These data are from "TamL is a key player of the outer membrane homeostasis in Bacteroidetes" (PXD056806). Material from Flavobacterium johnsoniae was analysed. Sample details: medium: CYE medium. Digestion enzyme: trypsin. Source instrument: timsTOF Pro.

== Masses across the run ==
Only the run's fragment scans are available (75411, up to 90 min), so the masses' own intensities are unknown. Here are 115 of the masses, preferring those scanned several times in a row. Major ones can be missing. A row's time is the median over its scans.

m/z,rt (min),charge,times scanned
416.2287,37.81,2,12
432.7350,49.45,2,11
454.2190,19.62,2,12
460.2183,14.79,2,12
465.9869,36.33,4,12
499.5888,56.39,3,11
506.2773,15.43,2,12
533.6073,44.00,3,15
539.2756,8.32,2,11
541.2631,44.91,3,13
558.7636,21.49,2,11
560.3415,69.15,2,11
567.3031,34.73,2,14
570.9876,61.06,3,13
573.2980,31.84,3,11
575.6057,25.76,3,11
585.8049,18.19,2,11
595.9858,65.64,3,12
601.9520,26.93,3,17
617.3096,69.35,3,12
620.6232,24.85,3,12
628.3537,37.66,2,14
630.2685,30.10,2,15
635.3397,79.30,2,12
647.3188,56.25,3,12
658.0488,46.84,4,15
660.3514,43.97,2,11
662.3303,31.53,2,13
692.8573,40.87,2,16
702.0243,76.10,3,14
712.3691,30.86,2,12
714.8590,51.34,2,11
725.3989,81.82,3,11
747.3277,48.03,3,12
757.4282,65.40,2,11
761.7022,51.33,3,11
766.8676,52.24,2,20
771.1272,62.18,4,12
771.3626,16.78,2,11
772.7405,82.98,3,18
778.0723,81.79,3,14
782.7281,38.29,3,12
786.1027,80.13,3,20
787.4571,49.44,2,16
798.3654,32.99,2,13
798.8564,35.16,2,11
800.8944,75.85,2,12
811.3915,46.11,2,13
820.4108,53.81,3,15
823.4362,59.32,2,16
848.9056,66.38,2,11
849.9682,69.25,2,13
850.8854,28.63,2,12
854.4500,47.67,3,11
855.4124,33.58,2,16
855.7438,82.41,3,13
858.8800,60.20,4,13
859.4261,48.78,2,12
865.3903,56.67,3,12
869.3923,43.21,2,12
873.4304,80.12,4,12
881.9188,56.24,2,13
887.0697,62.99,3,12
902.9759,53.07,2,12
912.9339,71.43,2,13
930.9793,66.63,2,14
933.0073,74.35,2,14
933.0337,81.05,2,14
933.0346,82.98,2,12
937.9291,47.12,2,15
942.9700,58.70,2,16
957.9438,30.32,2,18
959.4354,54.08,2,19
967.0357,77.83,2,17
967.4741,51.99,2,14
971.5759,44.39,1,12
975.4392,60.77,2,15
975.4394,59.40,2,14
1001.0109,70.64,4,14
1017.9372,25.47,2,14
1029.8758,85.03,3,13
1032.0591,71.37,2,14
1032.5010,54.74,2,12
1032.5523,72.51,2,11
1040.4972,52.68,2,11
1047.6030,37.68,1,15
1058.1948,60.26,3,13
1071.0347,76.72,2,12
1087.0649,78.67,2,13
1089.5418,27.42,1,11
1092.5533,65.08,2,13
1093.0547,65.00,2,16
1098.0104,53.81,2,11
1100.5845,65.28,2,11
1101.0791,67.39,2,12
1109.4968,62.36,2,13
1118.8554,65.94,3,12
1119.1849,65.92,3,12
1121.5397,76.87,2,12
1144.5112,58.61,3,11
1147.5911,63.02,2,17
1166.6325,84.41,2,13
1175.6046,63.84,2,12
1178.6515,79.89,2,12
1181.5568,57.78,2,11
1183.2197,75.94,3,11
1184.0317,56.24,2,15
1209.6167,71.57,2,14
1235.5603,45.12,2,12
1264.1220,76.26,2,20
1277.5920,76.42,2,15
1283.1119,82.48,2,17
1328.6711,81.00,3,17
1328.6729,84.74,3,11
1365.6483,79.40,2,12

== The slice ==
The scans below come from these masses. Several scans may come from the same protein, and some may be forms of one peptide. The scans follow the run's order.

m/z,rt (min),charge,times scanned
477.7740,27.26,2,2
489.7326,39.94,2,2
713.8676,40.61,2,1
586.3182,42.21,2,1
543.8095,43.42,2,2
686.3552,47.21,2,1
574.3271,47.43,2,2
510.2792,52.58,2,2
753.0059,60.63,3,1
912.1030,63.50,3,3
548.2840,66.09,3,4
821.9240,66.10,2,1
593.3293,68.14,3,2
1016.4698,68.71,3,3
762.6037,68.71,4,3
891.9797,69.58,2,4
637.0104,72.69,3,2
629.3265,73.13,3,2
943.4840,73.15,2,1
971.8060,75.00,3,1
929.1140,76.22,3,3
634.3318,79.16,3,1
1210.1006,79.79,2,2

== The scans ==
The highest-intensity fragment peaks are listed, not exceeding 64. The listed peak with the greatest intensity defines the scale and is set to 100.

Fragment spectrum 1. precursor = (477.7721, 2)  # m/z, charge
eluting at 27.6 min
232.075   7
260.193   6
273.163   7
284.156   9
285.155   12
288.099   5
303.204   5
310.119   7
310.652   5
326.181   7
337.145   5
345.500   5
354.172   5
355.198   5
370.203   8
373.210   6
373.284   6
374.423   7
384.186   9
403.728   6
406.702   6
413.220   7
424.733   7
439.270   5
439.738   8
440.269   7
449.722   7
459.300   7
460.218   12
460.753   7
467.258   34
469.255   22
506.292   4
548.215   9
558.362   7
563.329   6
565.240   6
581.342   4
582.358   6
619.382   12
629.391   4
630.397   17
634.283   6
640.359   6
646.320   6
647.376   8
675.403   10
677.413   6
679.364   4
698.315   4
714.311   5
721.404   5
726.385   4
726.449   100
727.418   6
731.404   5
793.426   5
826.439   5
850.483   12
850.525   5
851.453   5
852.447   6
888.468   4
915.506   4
Proposed peptide: NNPANAIIK
Estimated probability: 98%
Assignments:
y2 260.193
y3 373.284
int PANAI 467.258
precursor-NH3(2+) 469.255
y5 558.362
b6-NH3 565.240
y6 629.391
y7 726.449

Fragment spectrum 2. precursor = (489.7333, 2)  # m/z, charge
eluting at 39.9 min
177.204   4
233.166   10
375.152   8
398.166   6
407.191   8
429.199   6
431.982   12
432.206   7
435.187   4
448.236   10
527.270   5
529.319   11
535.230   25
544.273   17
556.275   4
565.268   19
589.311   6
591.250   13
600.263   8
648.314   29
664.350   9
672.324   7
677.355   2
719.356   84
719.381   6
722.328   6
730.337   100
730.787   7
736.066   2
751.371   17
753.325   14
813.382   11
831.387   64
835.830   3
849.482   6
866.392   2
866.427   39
Proposed peptide: FTADFYSK
Estimated probability: 90%
Assignments:
y7-H2O(2+) 407.191
b4 435.187
y4 544.273
y6 730.337
y7-H2O 813.382
y7 831.387

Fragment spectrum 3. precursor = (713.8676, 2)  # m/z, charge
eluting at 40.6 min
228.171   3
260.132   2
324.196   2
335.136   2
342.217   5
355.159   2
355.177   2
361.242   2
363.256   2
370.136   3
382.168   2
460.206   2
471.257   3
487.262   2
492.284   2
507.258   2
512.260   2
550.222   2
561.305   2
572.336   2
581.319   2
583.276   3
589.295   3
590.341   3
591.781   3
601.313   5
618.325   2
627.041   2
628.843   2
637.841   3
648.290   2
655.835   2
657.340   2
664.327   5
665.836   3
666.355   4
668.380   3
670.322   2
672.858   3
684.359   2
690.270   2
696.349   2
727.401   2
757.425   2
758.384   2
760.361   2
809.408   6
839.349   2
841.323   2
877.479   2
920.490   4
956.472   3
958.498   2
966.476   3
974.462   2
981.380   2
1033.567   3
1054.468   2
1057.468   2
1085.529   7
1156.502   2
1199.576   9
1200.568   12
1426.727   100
Proposed peptide: VKNEFTESMTLK
Estimated probability: 99%
Assignments:
b2 228.171
b3 342.217
y3 361.242
b4 471.257
y4 492.284
y5-H2O 561.305
y10-NH3(2+) 591.781
b5 618.325
y11(2+) 664.327
y7 809.408
y8 956.472
y9 1085.529
y10 1199.576
precursor 1426.727

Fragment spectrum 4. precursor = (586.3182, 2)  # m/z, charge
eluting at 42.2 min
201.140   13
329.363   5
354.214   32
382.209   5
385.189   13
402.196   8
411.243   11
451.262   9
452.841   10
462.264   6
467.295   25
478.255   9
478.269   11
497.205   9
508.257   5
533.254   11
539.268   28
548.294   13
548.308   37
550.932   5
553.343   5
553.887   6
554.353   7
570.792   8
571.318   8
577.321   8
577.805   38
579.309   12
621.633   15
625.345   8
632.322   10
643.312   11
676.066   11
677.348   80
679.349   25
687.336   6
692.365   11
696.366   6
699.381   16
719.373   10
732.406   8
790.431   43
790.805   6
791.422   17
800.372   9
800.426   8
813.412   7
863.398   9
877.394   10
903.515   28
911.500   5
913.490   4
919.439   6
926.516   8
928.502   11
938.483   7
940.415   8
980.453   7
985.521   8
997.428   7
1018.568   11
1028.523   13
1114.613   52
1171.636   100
Proposed peptide: GPNLIESNLSK
Estimated probability: 99%
Assignments:
a4 354.214
b4 382.209
int SNLS 402.196
b5-NH3 478.269
y5 548.308
precursor-H2O(2+) 577.321
precursor-NH3(2+) 577.805
y6 677.348
y7 790.431
y8 903.515
b9 938.483
y10 1114.613
precursor 1171.636

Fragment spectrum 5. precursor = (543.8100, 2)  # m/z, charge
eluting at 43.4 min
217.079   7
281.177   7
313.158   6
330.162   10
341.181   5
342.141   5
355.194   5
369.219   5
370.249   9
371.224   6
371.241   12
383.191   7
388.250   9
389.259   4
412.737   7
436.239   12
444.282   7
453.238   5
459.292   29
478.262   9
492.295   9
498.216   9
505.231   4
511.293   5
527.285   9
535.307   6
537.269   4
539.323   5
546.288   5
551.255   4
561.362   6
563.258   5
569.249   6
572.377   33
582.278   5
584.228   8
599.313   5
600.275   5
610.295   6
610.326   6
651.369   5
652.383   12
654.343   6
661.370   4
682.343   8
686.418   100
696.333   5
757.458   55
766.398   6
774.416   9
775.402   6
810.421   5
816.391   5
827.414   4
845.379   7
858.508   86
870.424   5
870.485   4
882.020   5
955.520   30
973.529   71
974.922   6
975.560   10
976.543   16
Proposed peptide: IDTANLAQIK
Estimated probability: 99%
Assignments:
int DT 217.079
b3 330.162
y3-NH3 371.224
b4-H2O 383.191
y3 388.250
y4 459.292
y9-H2O(2+) 478.262
b5-NH3 498.216
precursor-NH3(2+) 535.307
y5 572.377
b6-H2O 610.326
b7-NH3 682.343
y6 686.418
y7 757.458
b8 827.414
y8 858.508
y9-H2O 955.520
y9 973.529

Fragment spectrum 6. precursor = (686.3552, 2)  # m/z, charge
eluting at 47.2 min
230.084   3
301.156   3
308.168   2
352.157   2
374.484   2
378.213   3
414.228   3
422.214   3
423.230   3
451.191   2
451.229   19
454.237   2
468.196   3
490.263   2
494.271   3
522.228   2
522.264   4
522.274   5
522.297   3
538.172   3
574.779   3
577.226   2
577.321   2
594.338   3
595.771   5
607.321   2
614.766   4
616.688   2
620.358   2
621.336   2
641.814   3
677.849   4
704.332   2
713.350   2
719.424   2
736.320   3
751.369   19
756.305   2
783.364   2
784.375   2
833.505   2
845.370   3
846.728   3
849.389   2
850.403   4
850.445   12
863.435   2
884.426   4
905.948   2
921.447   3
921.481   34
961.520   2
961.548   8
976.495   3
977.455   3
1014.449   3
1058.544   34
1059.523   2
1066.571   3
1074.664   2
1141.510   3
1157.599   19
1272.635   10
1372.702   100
Proposed peptide: VDVHAVNFTVDR
Estimated probability: 99%
Assignments:
int HAVN 422.214
b4 451.229
y4 490.263
a5 494.271
b5 522.264
b6 621.336
precursor-NH3(2+) 677.849
y6 751.369
y7 850.445
y8 921.481
y9 1058.544
y10 1157.599
y11 1272.635

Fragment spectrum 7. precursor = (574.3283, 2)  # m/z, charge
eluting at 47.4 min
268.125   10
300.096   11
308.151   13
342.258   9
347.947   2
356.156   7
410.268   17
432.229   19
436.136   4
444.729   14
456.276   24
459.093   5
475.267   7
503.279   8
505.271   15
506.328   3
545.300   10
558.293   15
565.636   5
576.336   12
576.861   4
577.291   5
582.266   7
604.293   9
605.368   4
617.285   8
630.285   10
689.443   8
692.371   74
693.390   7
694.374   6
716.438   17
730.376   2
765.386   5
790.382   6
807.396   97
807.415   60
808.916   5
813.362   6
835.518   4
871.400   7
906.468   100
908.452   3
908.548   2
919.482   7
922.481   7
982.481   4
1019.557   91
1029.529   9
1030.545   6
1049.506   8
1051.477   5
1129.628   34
Proposed peptide: KLVDFIQER
Estimated probability: 99%
Assignments:
y7-H2O(2+) 444.729
b4 456.276
y4 545.300
y5 692.371
b6 716.438
y6-NH3 790.382
y6 807.396
y7 906.468
y8 1019.557

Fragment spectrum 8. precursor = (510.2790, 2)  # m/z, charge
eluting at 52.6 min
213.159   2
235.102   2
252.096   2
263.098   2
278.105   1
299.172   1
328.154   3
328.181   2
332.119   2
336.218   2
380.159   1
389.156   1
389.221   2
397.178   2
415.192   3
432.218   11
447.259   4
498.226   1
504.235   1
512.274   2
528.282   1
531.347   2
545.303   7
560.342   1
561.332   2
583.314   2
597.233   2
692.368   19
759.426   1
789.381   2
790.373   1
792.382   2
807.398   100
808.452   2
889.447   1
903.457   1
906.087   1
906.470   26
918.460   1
Against scan 7, the neutral mass is about 128.10 Da lighter. Recurring here: scan 7's y4, y5, y6 and y7. Shifted by that mass: that scan's b4 to 328.181 (b3 here).
Proposed peptide: LVDFIQER
Estimated probability: 99%
Assignments:
b2 213.159
b3 328.181
y3-NH3 415.192
y3 432.218
y4-NH3 528.282
y4 545.303
y5 692.368
y6-H2O 789.381
y6-NH3 790.373
y6 807.398
y7-NH3 889.447
y7 906.470

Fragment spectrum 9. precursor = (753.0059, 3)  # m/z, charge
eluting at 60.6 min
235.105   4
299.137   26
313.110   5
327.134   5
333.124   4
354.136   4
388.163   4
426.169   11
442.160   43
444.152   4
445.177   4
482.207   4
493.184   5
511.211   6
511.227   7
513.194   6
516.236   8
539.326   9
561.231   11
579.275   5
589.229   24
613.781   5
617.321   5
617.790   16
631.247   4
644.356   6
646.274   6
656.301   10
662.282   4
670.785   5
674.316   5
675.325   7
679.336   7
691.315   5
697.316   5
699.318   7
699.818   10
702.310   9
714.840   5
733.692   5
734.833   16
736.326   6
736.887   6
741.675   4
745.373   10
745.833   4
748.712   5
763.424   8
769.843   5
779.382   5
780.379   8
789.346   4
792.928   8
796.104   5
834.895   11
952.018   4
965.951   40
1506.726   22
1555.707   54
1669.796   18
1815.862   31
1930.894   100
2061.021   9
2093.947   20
Proposed peptide: YYDFLSAYSAVNQGHC[Carbamidomethyl]HPK
Estimated probability: 90%
Assignments:
a2 299.137
b2 327.134
b3 442.160
a4 561.231
b4 589.229
y11(2+) 617.790
a5 674.316
y12(2+) 699.318
y12(2+) 13C 699.818
b5 702.310
y13(2+) 734.833
y14-NH3(2+) 769.843
b6 789.346
y15(2+) 834.895
y17(2+) 965.951
y14 1555.707
y16 1815.862
y17 1930.894
y18 2093.947

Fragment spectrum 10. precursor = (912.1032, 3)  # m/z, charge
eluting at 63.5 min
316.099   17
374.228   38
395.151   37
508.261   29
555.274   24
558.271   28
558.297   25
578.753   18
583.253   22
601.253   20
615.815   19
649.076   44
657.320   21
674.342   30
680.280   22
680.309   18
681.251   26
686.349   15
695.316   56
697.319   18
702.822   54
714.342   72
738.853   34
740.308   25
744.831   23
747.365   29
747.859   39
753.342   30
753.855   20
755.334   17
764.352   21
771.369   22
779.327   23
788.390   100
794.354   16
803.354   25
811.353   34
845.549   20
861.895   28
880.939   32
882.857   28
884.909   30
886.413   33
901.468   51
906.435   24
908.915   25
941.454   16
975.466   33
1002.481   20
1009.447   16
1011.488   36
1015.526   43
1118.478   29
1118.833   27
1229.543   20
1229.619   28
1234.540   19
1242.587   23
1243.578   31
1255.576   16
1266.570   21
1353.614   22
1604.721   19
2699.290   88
Proposed peptide: INDSGNINLDANYTDVNLNDGQNIK
Estimated probability: 90%
Assignments:
y9(2+) 508.261
b6-H2O 583.253
b6 601.253
y6-NH3 657.320
y6 674.342
a7 686.349
b7-NH3 697.319
b7 714.342
y13-NH3(2+) 738.853
y13(2+) 747.365
y7-NH3 771.369
y7 788.390
b8-NH3 811.353
y8 901.468
precursor-NH3(3+) 906.435
b9 941.454
y18-NH3(2+) 1002.481
y9 1015.526
y11 1229.619

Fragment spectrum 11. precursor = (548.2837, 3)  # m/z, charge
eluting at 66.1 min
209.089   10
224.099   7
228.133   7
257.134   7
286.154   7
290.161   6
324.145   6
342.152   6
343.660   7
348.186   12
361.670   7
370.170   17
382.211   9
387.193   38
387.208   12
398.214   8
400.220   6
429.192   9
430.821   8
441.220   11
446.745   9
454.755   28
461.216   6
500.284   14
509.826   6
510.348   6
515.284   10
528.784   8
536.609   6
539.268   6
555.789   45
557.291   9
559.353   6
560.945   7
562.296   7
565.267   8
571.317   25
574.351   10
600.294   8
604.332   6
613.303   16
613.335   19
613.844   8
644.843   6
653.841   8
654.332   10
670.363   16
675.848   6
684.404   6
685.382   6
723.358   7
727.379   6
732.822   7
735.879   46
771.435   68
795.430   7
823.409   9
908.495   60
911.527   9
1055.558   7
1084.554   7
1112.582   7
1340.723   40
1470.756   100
Proposed peptide: ATMNLGFHSLAIPDR
Estimated probability: 99%
Assignments:
int NL 228.133
y3-NH3 370.170
y3 387.193
y8(2+) 454.755
y4 500.284
y5 571.317
y11-H2O(2+) 604.332
y11(2+) 613.335
y12(2+) 670.363
y6 684.404
y13-NH3(2+) 727.379
y13(2+) 735.879
y7 771.435
y8 908.495
y9 1055.558
y10 1112.582
y13 1470.756

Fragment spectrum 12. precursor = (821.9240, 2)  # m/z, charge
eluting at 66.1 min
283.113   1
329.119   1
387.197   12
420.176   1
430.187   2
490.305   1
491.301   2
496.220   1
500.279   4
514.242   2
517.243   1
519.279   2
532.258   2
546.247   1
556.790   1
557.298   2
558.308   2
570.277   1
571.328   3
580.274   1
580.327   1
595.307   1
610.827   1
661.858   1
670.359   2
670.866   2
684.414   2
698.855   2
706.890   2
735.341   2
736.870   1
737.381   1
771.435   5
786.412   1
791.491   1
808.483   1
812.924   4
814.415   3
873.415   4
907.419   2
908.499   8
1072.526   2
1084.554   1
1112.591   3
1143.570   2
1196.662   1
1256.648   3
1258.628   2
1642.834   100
The same neutral mass as scan 11, in a different charge state and at about the same time. Shared peaks include that scan's y3, y4, y5, y6, y7, y8, y10 and y12(2+).
Proposed peptide: ATMNLGFHSLAIPDR
Estimated probability: 99%
Assignments:
y3 387.197
y4 500.279
b5-NH3 514.242
y9-H2O(2+) 519.279
y10(2+) 556.790
b6-H2O 570.277
y5 571.328
y12-NH3(2+) 661.858
y12(2+) 670.359
y12(2+) 13C 670.866
y6 684.414
b7 735.341
y7 771.435
y14(2+) 786.412
precursor-H2O(2+) 812.924
y8 908.499
b10 1072.526
y10 1112.591
b11 1143.570
b12 1256.648
precursor 1642.834

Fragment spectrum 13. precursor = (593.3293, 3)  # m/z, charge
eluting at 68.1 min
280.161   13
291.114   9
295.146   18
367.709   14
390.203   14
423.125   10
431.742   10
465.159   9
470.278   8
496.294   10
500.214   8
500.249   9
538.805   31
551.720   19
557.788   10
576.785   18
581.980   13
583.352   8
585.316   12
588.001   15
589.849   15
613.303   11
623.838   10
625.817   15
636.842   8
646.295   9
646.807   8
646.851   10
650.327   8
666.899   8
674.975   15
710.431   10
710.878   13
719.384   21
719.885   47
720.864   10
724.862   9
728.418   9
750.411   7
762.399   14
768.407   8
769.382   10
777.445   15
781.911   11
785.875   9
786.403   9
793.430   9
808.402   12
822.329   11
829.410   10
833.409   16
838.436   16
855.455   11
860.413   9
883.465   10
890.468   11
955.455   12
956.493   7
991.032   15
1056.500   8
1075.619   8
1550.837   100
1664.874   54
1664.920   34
Proposed peptide: INLFNTHIDTLAIHR
Estimated probability: 90%
Assignments:
y2-NH3 295.146
b4-H2O 470.278
y4 496.294
b10-NH3(2+) 576.785
y11-H2O(2+) 636.842
y6 710.431
y12-NH3(2+) 710.878
y12(2+) 719.384
b14-H2O(2+) 793.430
y9 1075.619
y13 1550.837
y14 1664.874

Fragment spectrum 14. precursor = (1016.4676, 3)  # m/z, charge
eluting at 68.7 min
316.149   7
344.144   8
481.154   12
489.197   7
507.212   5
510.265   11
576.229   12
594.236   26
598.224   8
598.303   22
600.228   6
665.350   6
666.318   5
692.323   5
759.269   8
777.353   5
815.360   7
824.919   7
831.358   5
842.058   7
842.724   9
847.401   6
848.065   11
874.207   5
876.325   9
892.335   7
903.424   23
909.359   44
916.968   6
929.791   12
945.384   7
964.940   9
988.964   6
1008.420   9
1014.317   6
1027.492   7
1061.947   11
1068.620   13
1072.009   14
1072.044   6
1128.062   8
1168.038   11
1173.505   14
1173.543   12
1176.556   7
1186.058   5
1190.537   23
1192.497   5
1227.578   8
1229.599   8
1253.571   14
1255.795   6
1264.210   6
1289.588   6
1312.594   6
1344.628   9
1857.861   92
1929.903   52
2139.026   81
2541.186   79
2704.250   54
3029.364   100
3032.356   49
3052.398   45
Proposed peptide: DDIYSSNNPLAPDDFSTPAFSQHHLMK
Estimated probability: 90%
Assignments:
a3 316.149
b3 344.144
b4-H2O 489.197
b4 507.212
b5-H2O 576.229
b5 594.236
y10(2+) 598.303
y5 665.350
b8-NH3 892.335
b8 909.359
y17(2+) 964.940
b11-NH3 1173.505
b11 1190.537
y22(2+) 1227.578
y16 1857.861
y19 2139.026
y23 2541.186
y24 2704.250

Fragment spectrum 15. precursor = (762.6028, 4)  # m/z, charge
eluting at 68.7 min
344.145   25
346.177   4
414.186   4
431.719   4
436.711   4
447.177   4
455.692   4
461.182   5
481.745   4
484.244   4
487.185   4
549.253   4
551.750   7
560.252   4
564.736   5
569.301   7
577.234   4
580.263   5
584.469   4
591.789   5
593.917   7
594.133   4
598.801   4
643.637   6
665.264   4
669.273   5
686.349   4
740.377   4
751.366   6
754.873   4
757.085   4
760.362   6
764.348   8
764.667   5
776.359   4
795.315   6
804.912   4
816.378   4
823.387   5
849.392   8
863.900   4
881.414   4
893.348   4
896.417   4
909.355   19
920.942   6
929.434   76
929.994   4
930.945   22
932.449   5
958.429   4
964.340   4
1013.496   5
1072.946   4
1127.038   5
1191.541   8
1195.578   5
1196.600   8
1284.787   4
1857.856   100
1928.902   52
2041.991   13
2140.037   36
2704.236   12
The same neutral mass as scan 14, at another charge and at about the same time. The peaks in common include scan 14's b3, b8, y16 and y24.
Proposed peptide: DDIYSSNNPLAPDDFSTPAFSQHHLMK
Estimated probability: 90%
Assignments:
b3 344.145
y7-H2O(2+) 431.719
y17(3+) 643.637
b7 795.315
y14(2+) 823.387
b8 909.355
y16(2+) 929.434
y20(2+) 1127.038
y16 1857.856
y17 1928.902
y18 2041.991
y24 2704.236

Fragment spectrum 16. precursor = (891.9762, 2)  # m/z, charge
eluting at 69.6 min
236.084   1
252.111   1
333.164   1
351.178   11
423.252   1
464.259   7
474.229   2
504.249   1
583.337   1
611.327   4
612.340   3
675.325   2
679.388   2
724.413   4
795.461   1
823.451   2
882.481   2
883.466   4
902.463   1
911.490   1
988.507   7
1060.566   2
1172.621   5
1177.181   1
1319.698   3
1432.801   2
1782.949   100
Proposed peptide: HNVLFIADEVQTGIAR
Estimated probability: 90%
Assignments:
b2 252.111
b3-H2O 333.164
b3 351.178
b4 464.259
a5 583.337
b5 611.327
b6 724.413
b7 795.461
y15(2+) 823.451
precursor-NH3(2+) 883.466
y9 988.507
y11 1172.621
y12 1319.698
y13 1432.801
precursor 1782.949

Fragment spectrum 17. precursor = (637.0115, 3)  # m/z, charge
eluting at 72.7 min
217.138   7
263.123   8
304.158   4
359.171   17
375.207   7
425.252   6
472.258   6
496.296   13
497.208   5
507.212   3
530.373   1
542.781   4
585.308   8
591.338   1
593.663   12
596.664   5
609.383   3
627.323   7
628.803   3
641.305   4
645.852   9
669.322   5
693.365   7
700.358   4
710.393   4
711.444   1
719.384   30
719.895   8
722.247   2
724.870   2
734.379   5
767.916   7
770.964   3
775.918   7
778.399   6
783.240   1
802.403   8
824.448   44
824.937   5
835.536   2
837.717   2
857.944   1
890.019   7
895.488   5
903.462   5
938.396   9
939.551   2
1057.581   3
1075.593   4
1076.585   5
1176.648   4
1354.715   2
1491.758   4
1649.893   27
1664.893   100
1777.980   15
Compared with scan 13, this peptide measures about 131.05 Da heavier. The peaks in common include scan 13's y4, y12(2+) and y14.
Proposed peptide: MINLFNTHIDTLAIHR
Estimated probability: 99%
Assignments:
a2 217.138
b3 359.171
b4 472.258
y4 496.296
b9(2+) 542.781
y5 609.383
y11(2+) 645.852
y12(2+) 719.384
b13-NH3(2+) 734.379
y13(2+) 775.918
y14-NH3(2+) 824.448
y9-H2O 1057.581
y9 1075.593
y10 1176.648
y14 1664.893
y15 1777.980

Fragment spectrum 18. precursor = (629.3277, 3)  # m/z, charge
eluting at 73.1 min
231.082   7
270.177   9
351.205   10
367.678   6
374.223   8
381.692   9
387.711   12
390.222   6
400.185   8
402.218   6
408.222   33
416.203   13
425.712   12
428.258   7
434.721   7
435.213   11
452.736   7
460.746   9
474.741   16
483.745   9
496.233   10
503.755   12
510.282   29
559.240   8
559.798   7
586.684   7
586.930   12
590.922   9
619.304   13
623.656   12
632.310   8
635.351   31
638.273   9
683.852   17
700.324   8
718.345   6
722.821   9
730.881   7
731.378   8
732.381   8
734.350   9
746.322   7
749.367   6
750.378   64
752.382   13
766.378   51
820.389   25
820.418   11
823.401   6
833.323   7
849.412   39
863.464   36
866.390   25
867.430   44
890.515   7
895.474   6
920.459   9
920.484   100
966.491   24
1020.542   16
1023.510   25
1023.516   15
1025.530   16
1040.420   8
Proposed peptide: KPYTEFTVGLDNLGFGK
Estimated probability: 99%
Assignments:
y3 351.205
int GLDN 400.185
y4 408.222
y9(2+) 460.746
b8-H2O(2+) 474.741
b8(2+) 483.745
b9-NH3(2+) 503.755
y10(2+) 510.282
b10-H2O(2+) 559.798
b5 619.304
precursor-NH3(3+) 623.656
y6 635.351
b13-H2O(2+) 730.881
b13-H2O(2+) 13C 731.378
y7 750.378
b6 766.378
b7-H2O 849.412
y8 863.464
b7 867.430
y9 920.484
b8 966.491
b9 1023.516

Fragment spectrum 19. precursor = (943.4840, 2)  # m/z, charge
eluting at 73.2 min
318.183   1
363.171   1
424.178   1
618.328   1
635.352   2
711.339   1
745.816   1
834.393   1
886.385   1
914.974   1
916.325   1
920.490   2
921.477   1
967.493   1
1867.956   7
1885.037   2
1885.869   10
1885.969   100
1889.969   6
Proposed peptide: KPYTEFTVGLDNLGFGK
Estimated probability: 60%
Assignments:
y6-NH3 618.328
y6 635.352
y9 920.490
precursor 1885.969

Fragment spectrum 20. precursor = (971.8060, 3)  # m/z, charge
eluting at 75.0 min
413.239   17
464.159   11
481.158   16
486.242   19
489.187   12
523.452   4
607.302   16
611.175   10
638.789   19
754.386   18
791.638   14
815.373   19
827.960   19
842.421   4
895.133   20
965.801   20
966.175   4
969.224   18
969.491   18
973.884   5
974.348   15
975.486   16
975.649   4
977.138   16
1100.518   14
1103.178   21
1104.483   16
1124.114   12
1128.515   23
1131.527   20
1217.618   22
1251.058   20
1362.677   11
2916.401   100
Proposed peptide: DDSYWNEIRPIPLTLEESTDYTKK
Estimated probability: 90%
Assignments:
b4 481.158
y8(2+) 486.242
y10(2+) 607.302
b10(2+) 638.789
y13-NH3(2+) 754.386
y7 842.421
y22(3+) 895.133
precursor-H2O(3+) 965.801
y9 1100.518
y19(2+) 1124.114

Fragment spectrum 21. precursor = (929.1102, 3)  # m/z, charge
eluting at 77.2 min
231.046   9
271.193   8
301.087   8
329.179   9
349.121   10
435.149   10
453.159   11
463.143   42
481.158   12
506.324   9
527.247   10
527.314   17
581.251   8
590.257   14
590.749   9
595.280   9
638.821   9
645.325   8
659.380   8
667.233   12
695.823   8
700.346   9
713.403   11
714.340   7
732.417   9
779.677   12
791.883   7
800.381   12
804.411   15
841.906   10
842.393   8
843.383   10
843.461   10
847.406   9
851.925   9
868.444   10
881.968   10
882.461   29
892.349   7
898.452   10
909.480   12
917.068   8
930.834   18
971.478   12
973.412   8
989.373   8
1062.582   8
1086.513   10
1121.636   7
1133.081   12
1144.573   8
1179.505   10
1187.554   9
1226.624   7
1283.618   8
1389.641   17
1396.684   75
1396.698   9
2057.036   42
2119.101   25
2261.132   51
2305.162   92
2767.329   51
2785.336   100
Proposed peptide: DDSYWNEIRPIPLTLEESTDYTK
Estimated probability: 90%
Assignments:
a4 453.159
b4-H2O 463.143
b4 481.158
b9-H2O(2+) 581.251
b9(2+) 590.257
b5 667.233
y6 714.340
b13-NH3(2+) 791.883
b13(2+) 800.381
b14-H2O(2+) 841.906
b14-NH3(2+) 842.393
y7 843.383
y15(2+) 881.968
b15-H2O(2+) 898.452
y19-NH3(2+) 1144.573
b9 1179.505
b11 1389.641
y12 1396.684
y18 2119.101
y19 2305.162
precursor 2785.336

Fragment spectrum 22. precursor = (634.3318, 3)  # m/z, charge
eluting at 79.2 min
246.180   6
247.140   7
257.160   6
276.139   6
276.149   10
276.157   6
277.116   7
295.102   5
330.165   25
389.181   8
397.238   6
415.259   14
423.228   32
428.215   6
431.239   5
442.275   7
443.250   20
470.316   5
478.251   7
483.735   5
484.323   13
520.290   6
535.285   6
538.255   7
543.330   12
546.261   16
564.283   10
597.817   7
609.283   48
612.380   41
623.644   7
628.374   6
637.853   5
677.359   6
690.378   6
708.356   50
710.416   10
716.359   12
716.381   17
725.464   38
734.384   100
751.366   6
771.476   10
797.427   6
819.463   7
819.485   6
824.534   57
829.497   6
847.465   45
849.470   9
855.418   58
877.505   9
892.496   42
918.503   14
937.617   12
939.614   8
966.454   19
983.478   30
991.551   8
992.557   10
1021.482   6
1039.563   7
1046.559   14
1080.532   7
Proposed peptide: HPLTDIGLAQFVADFEK
Estimated probability: 99%
Assignments:
y2 276.157
int FE 277.116
y3 423.228
y7(2+) 428.215
b4-H2O 431.239
y8-NH3(2+) 483.735
y4 538.255
b5-H2O 546.261
b5 564.283
y5 609.283
b12-H2O(2+) 637.853
b6 677.359
y6 708.356
b7-H2O 716.381
b7 734.384
b8 847.465
y7 855.418
b9 918.503
y8-NH3 966.454
y8 983.478
b10 1046.559
Likely co-fragmented peptide: TDLIVIQPLVR [z=2] - b3 330.165, b4 443.250, y4 484.323, y5 612.380, y6 725.464, y7 824.534, y8 937.617

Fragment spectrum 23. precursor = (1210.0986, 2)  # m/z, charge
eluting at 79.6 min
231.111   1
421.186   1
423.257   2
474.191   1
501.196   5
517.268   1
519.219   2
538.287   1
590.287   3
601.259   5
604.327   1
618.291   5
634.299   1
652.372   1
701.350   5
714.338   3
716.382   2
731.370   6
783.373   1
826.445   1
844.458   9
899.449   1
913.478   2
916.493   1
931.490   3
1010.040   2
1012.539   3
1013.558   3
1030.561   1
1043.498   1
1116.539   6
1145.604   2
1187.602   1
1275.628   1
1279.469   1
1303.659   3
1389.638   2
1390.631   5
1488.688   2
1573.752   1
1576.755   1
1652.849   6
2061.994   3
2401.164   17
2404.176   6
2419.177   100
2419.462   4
Proposed peptide: unknown
A peptide near this m/z would explain some peaks: QFQDVLLSVNGTPGNFYDYLK [z=2] - y3 423.257, b4 519.219, y4 538.287, b5 618.291, y5 701.350, b6 731.370, b7 844.458, b8 931.490, b9 1030.561, y9 1116.539

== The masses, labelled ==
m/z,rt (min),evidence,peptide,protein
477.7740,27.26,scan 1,NNPANAIIK,Carboxypeptidase-like regulatory domain-containing protein (A5FNP6)
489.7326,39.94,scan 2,FTADFYSK,Carboxypeptidase-like regulatory domain-containing protein (A5FNP6)
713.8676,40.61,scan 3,VKNEFTESMTLK,Carboxypeptidase-like regulatory domain-containing protein (A5FNP6)
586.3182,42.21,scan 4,GPNLIESNLSK,Peptidase family S33 (A5FM48)
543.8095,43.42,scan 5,IDTANLAQIK,tal
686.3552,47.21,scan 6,VDVHAVNFTVDR,Putative sigma-54 modulation protein (A0A1M6S6X1)
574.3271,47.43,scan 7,KLVDFIQER,Putative sigma-54 modulation protein (A0A1M6S6X1)
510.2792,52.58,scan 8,LVDFIQER,Putative sigma-54 modulation protein (A0A1M6S6X1)
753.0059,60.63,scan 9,YYDFLSAYSAVNQGHC[Carbamidomethyl]HPK,ornithine aminotransferase (A5FAX1)
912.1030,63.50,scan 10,INDSGNINLDANYTDVNLNDGQNIK,Adhesin domain-containing protein (A5FGA4)
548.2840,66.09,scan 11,ATMNLGFHSLAIPDR,Carboxypeptidase-like regulatory domain-containing protein (A5FNP6)
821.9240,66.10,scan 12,ATMNLGFHSLAIPDR,Carboxypeptidase-like regulatory domain-containing protein (A5FNP6)
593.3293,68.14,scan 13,INLFNTHIDTLAIHR,Nucleoid-associated protein (A0A1M5JEX9)
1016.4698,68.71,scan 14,DDIYSSNNPLAPDDFSTPAFSQHHLMK,Carboxypeptidase-like regulatory domain-containing protein (A5FNP6)
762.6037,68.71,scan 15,DDIYSSNNPLAPDDFSTPAFSQHHLMK,Carboxypeptidase-like regulatory domain-containing protein (A5FNP6)
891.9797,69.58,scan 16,HNVLFIADEVQTGIAR,ornithine aminotransferase (A5FAX1)
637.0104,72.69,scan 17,MINLFNTHIDTLAIHR,Nucleoid-associated protein (A0A1M5JEX9)
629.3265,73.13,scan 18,KPYTEFTVGLDNLGFGK,Carboxypeptidase-like regulatory domain-containing protein (A5FNP6)
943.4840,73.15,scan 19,KPYTEFTVGLDNLGFGK (uncertain),"Carboxypeptidase-like regulatory domain-containing protein (A5FNP6), if the peptide is right"
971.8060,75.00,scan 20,DDSYWNEIRPIPLTLEESTDYTKK,Carboxypeptidase-like regulatory domain-containing protein (A5FNP6)
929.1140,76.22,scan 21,DDSYWNEIRPIPLTLEESTDYTK,Carboxypeptidase-like regulatory domain-containing protein (A5FNP6)
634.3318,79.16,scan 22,HPLTDIGLAQFVADFEK,tal
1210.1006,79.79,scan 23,unlabelled,-

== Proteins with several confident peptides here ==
- Scans 1, 2, 3, 11, 12, 14, 15, 18, 20 and 21: 8 peptides of Carboxypeptidase-like regulatory domain-containing protein (Fjoh_0129, A5FNP6). These scans cover residues 109-117, 133-140, 299-310, 377-400, 594-620 and 766-797 of its 829 residues. Scan 19 may belong here too.
- Scans 5 and 22: 2 peptides of Probable transaldolase (tal, A0A1M5ICD8). These scans cover residues 5-14 and 199-215 of its 218 residues.
- Scans 6, 7 and 8: 3 peptides of Putative sigma-54 modulation protein (SAMN05444388_11355, A0A1M6S6X1). These scans cover residues 3-23 of its 100 residues.
- Scans 9 and 16: 2 peptides of ornithine aminotransferase (Fjoh_4657, A5FAX1). These scans cover residues 50-68 and 229-244 of its 417 residues.
- Scans 13 and 17: 2 peptides of Nucleoid-associated protein (SAMN05444388_102499, A0A1M5JEX9). These scans cover residues 1-16 of its 352 residues.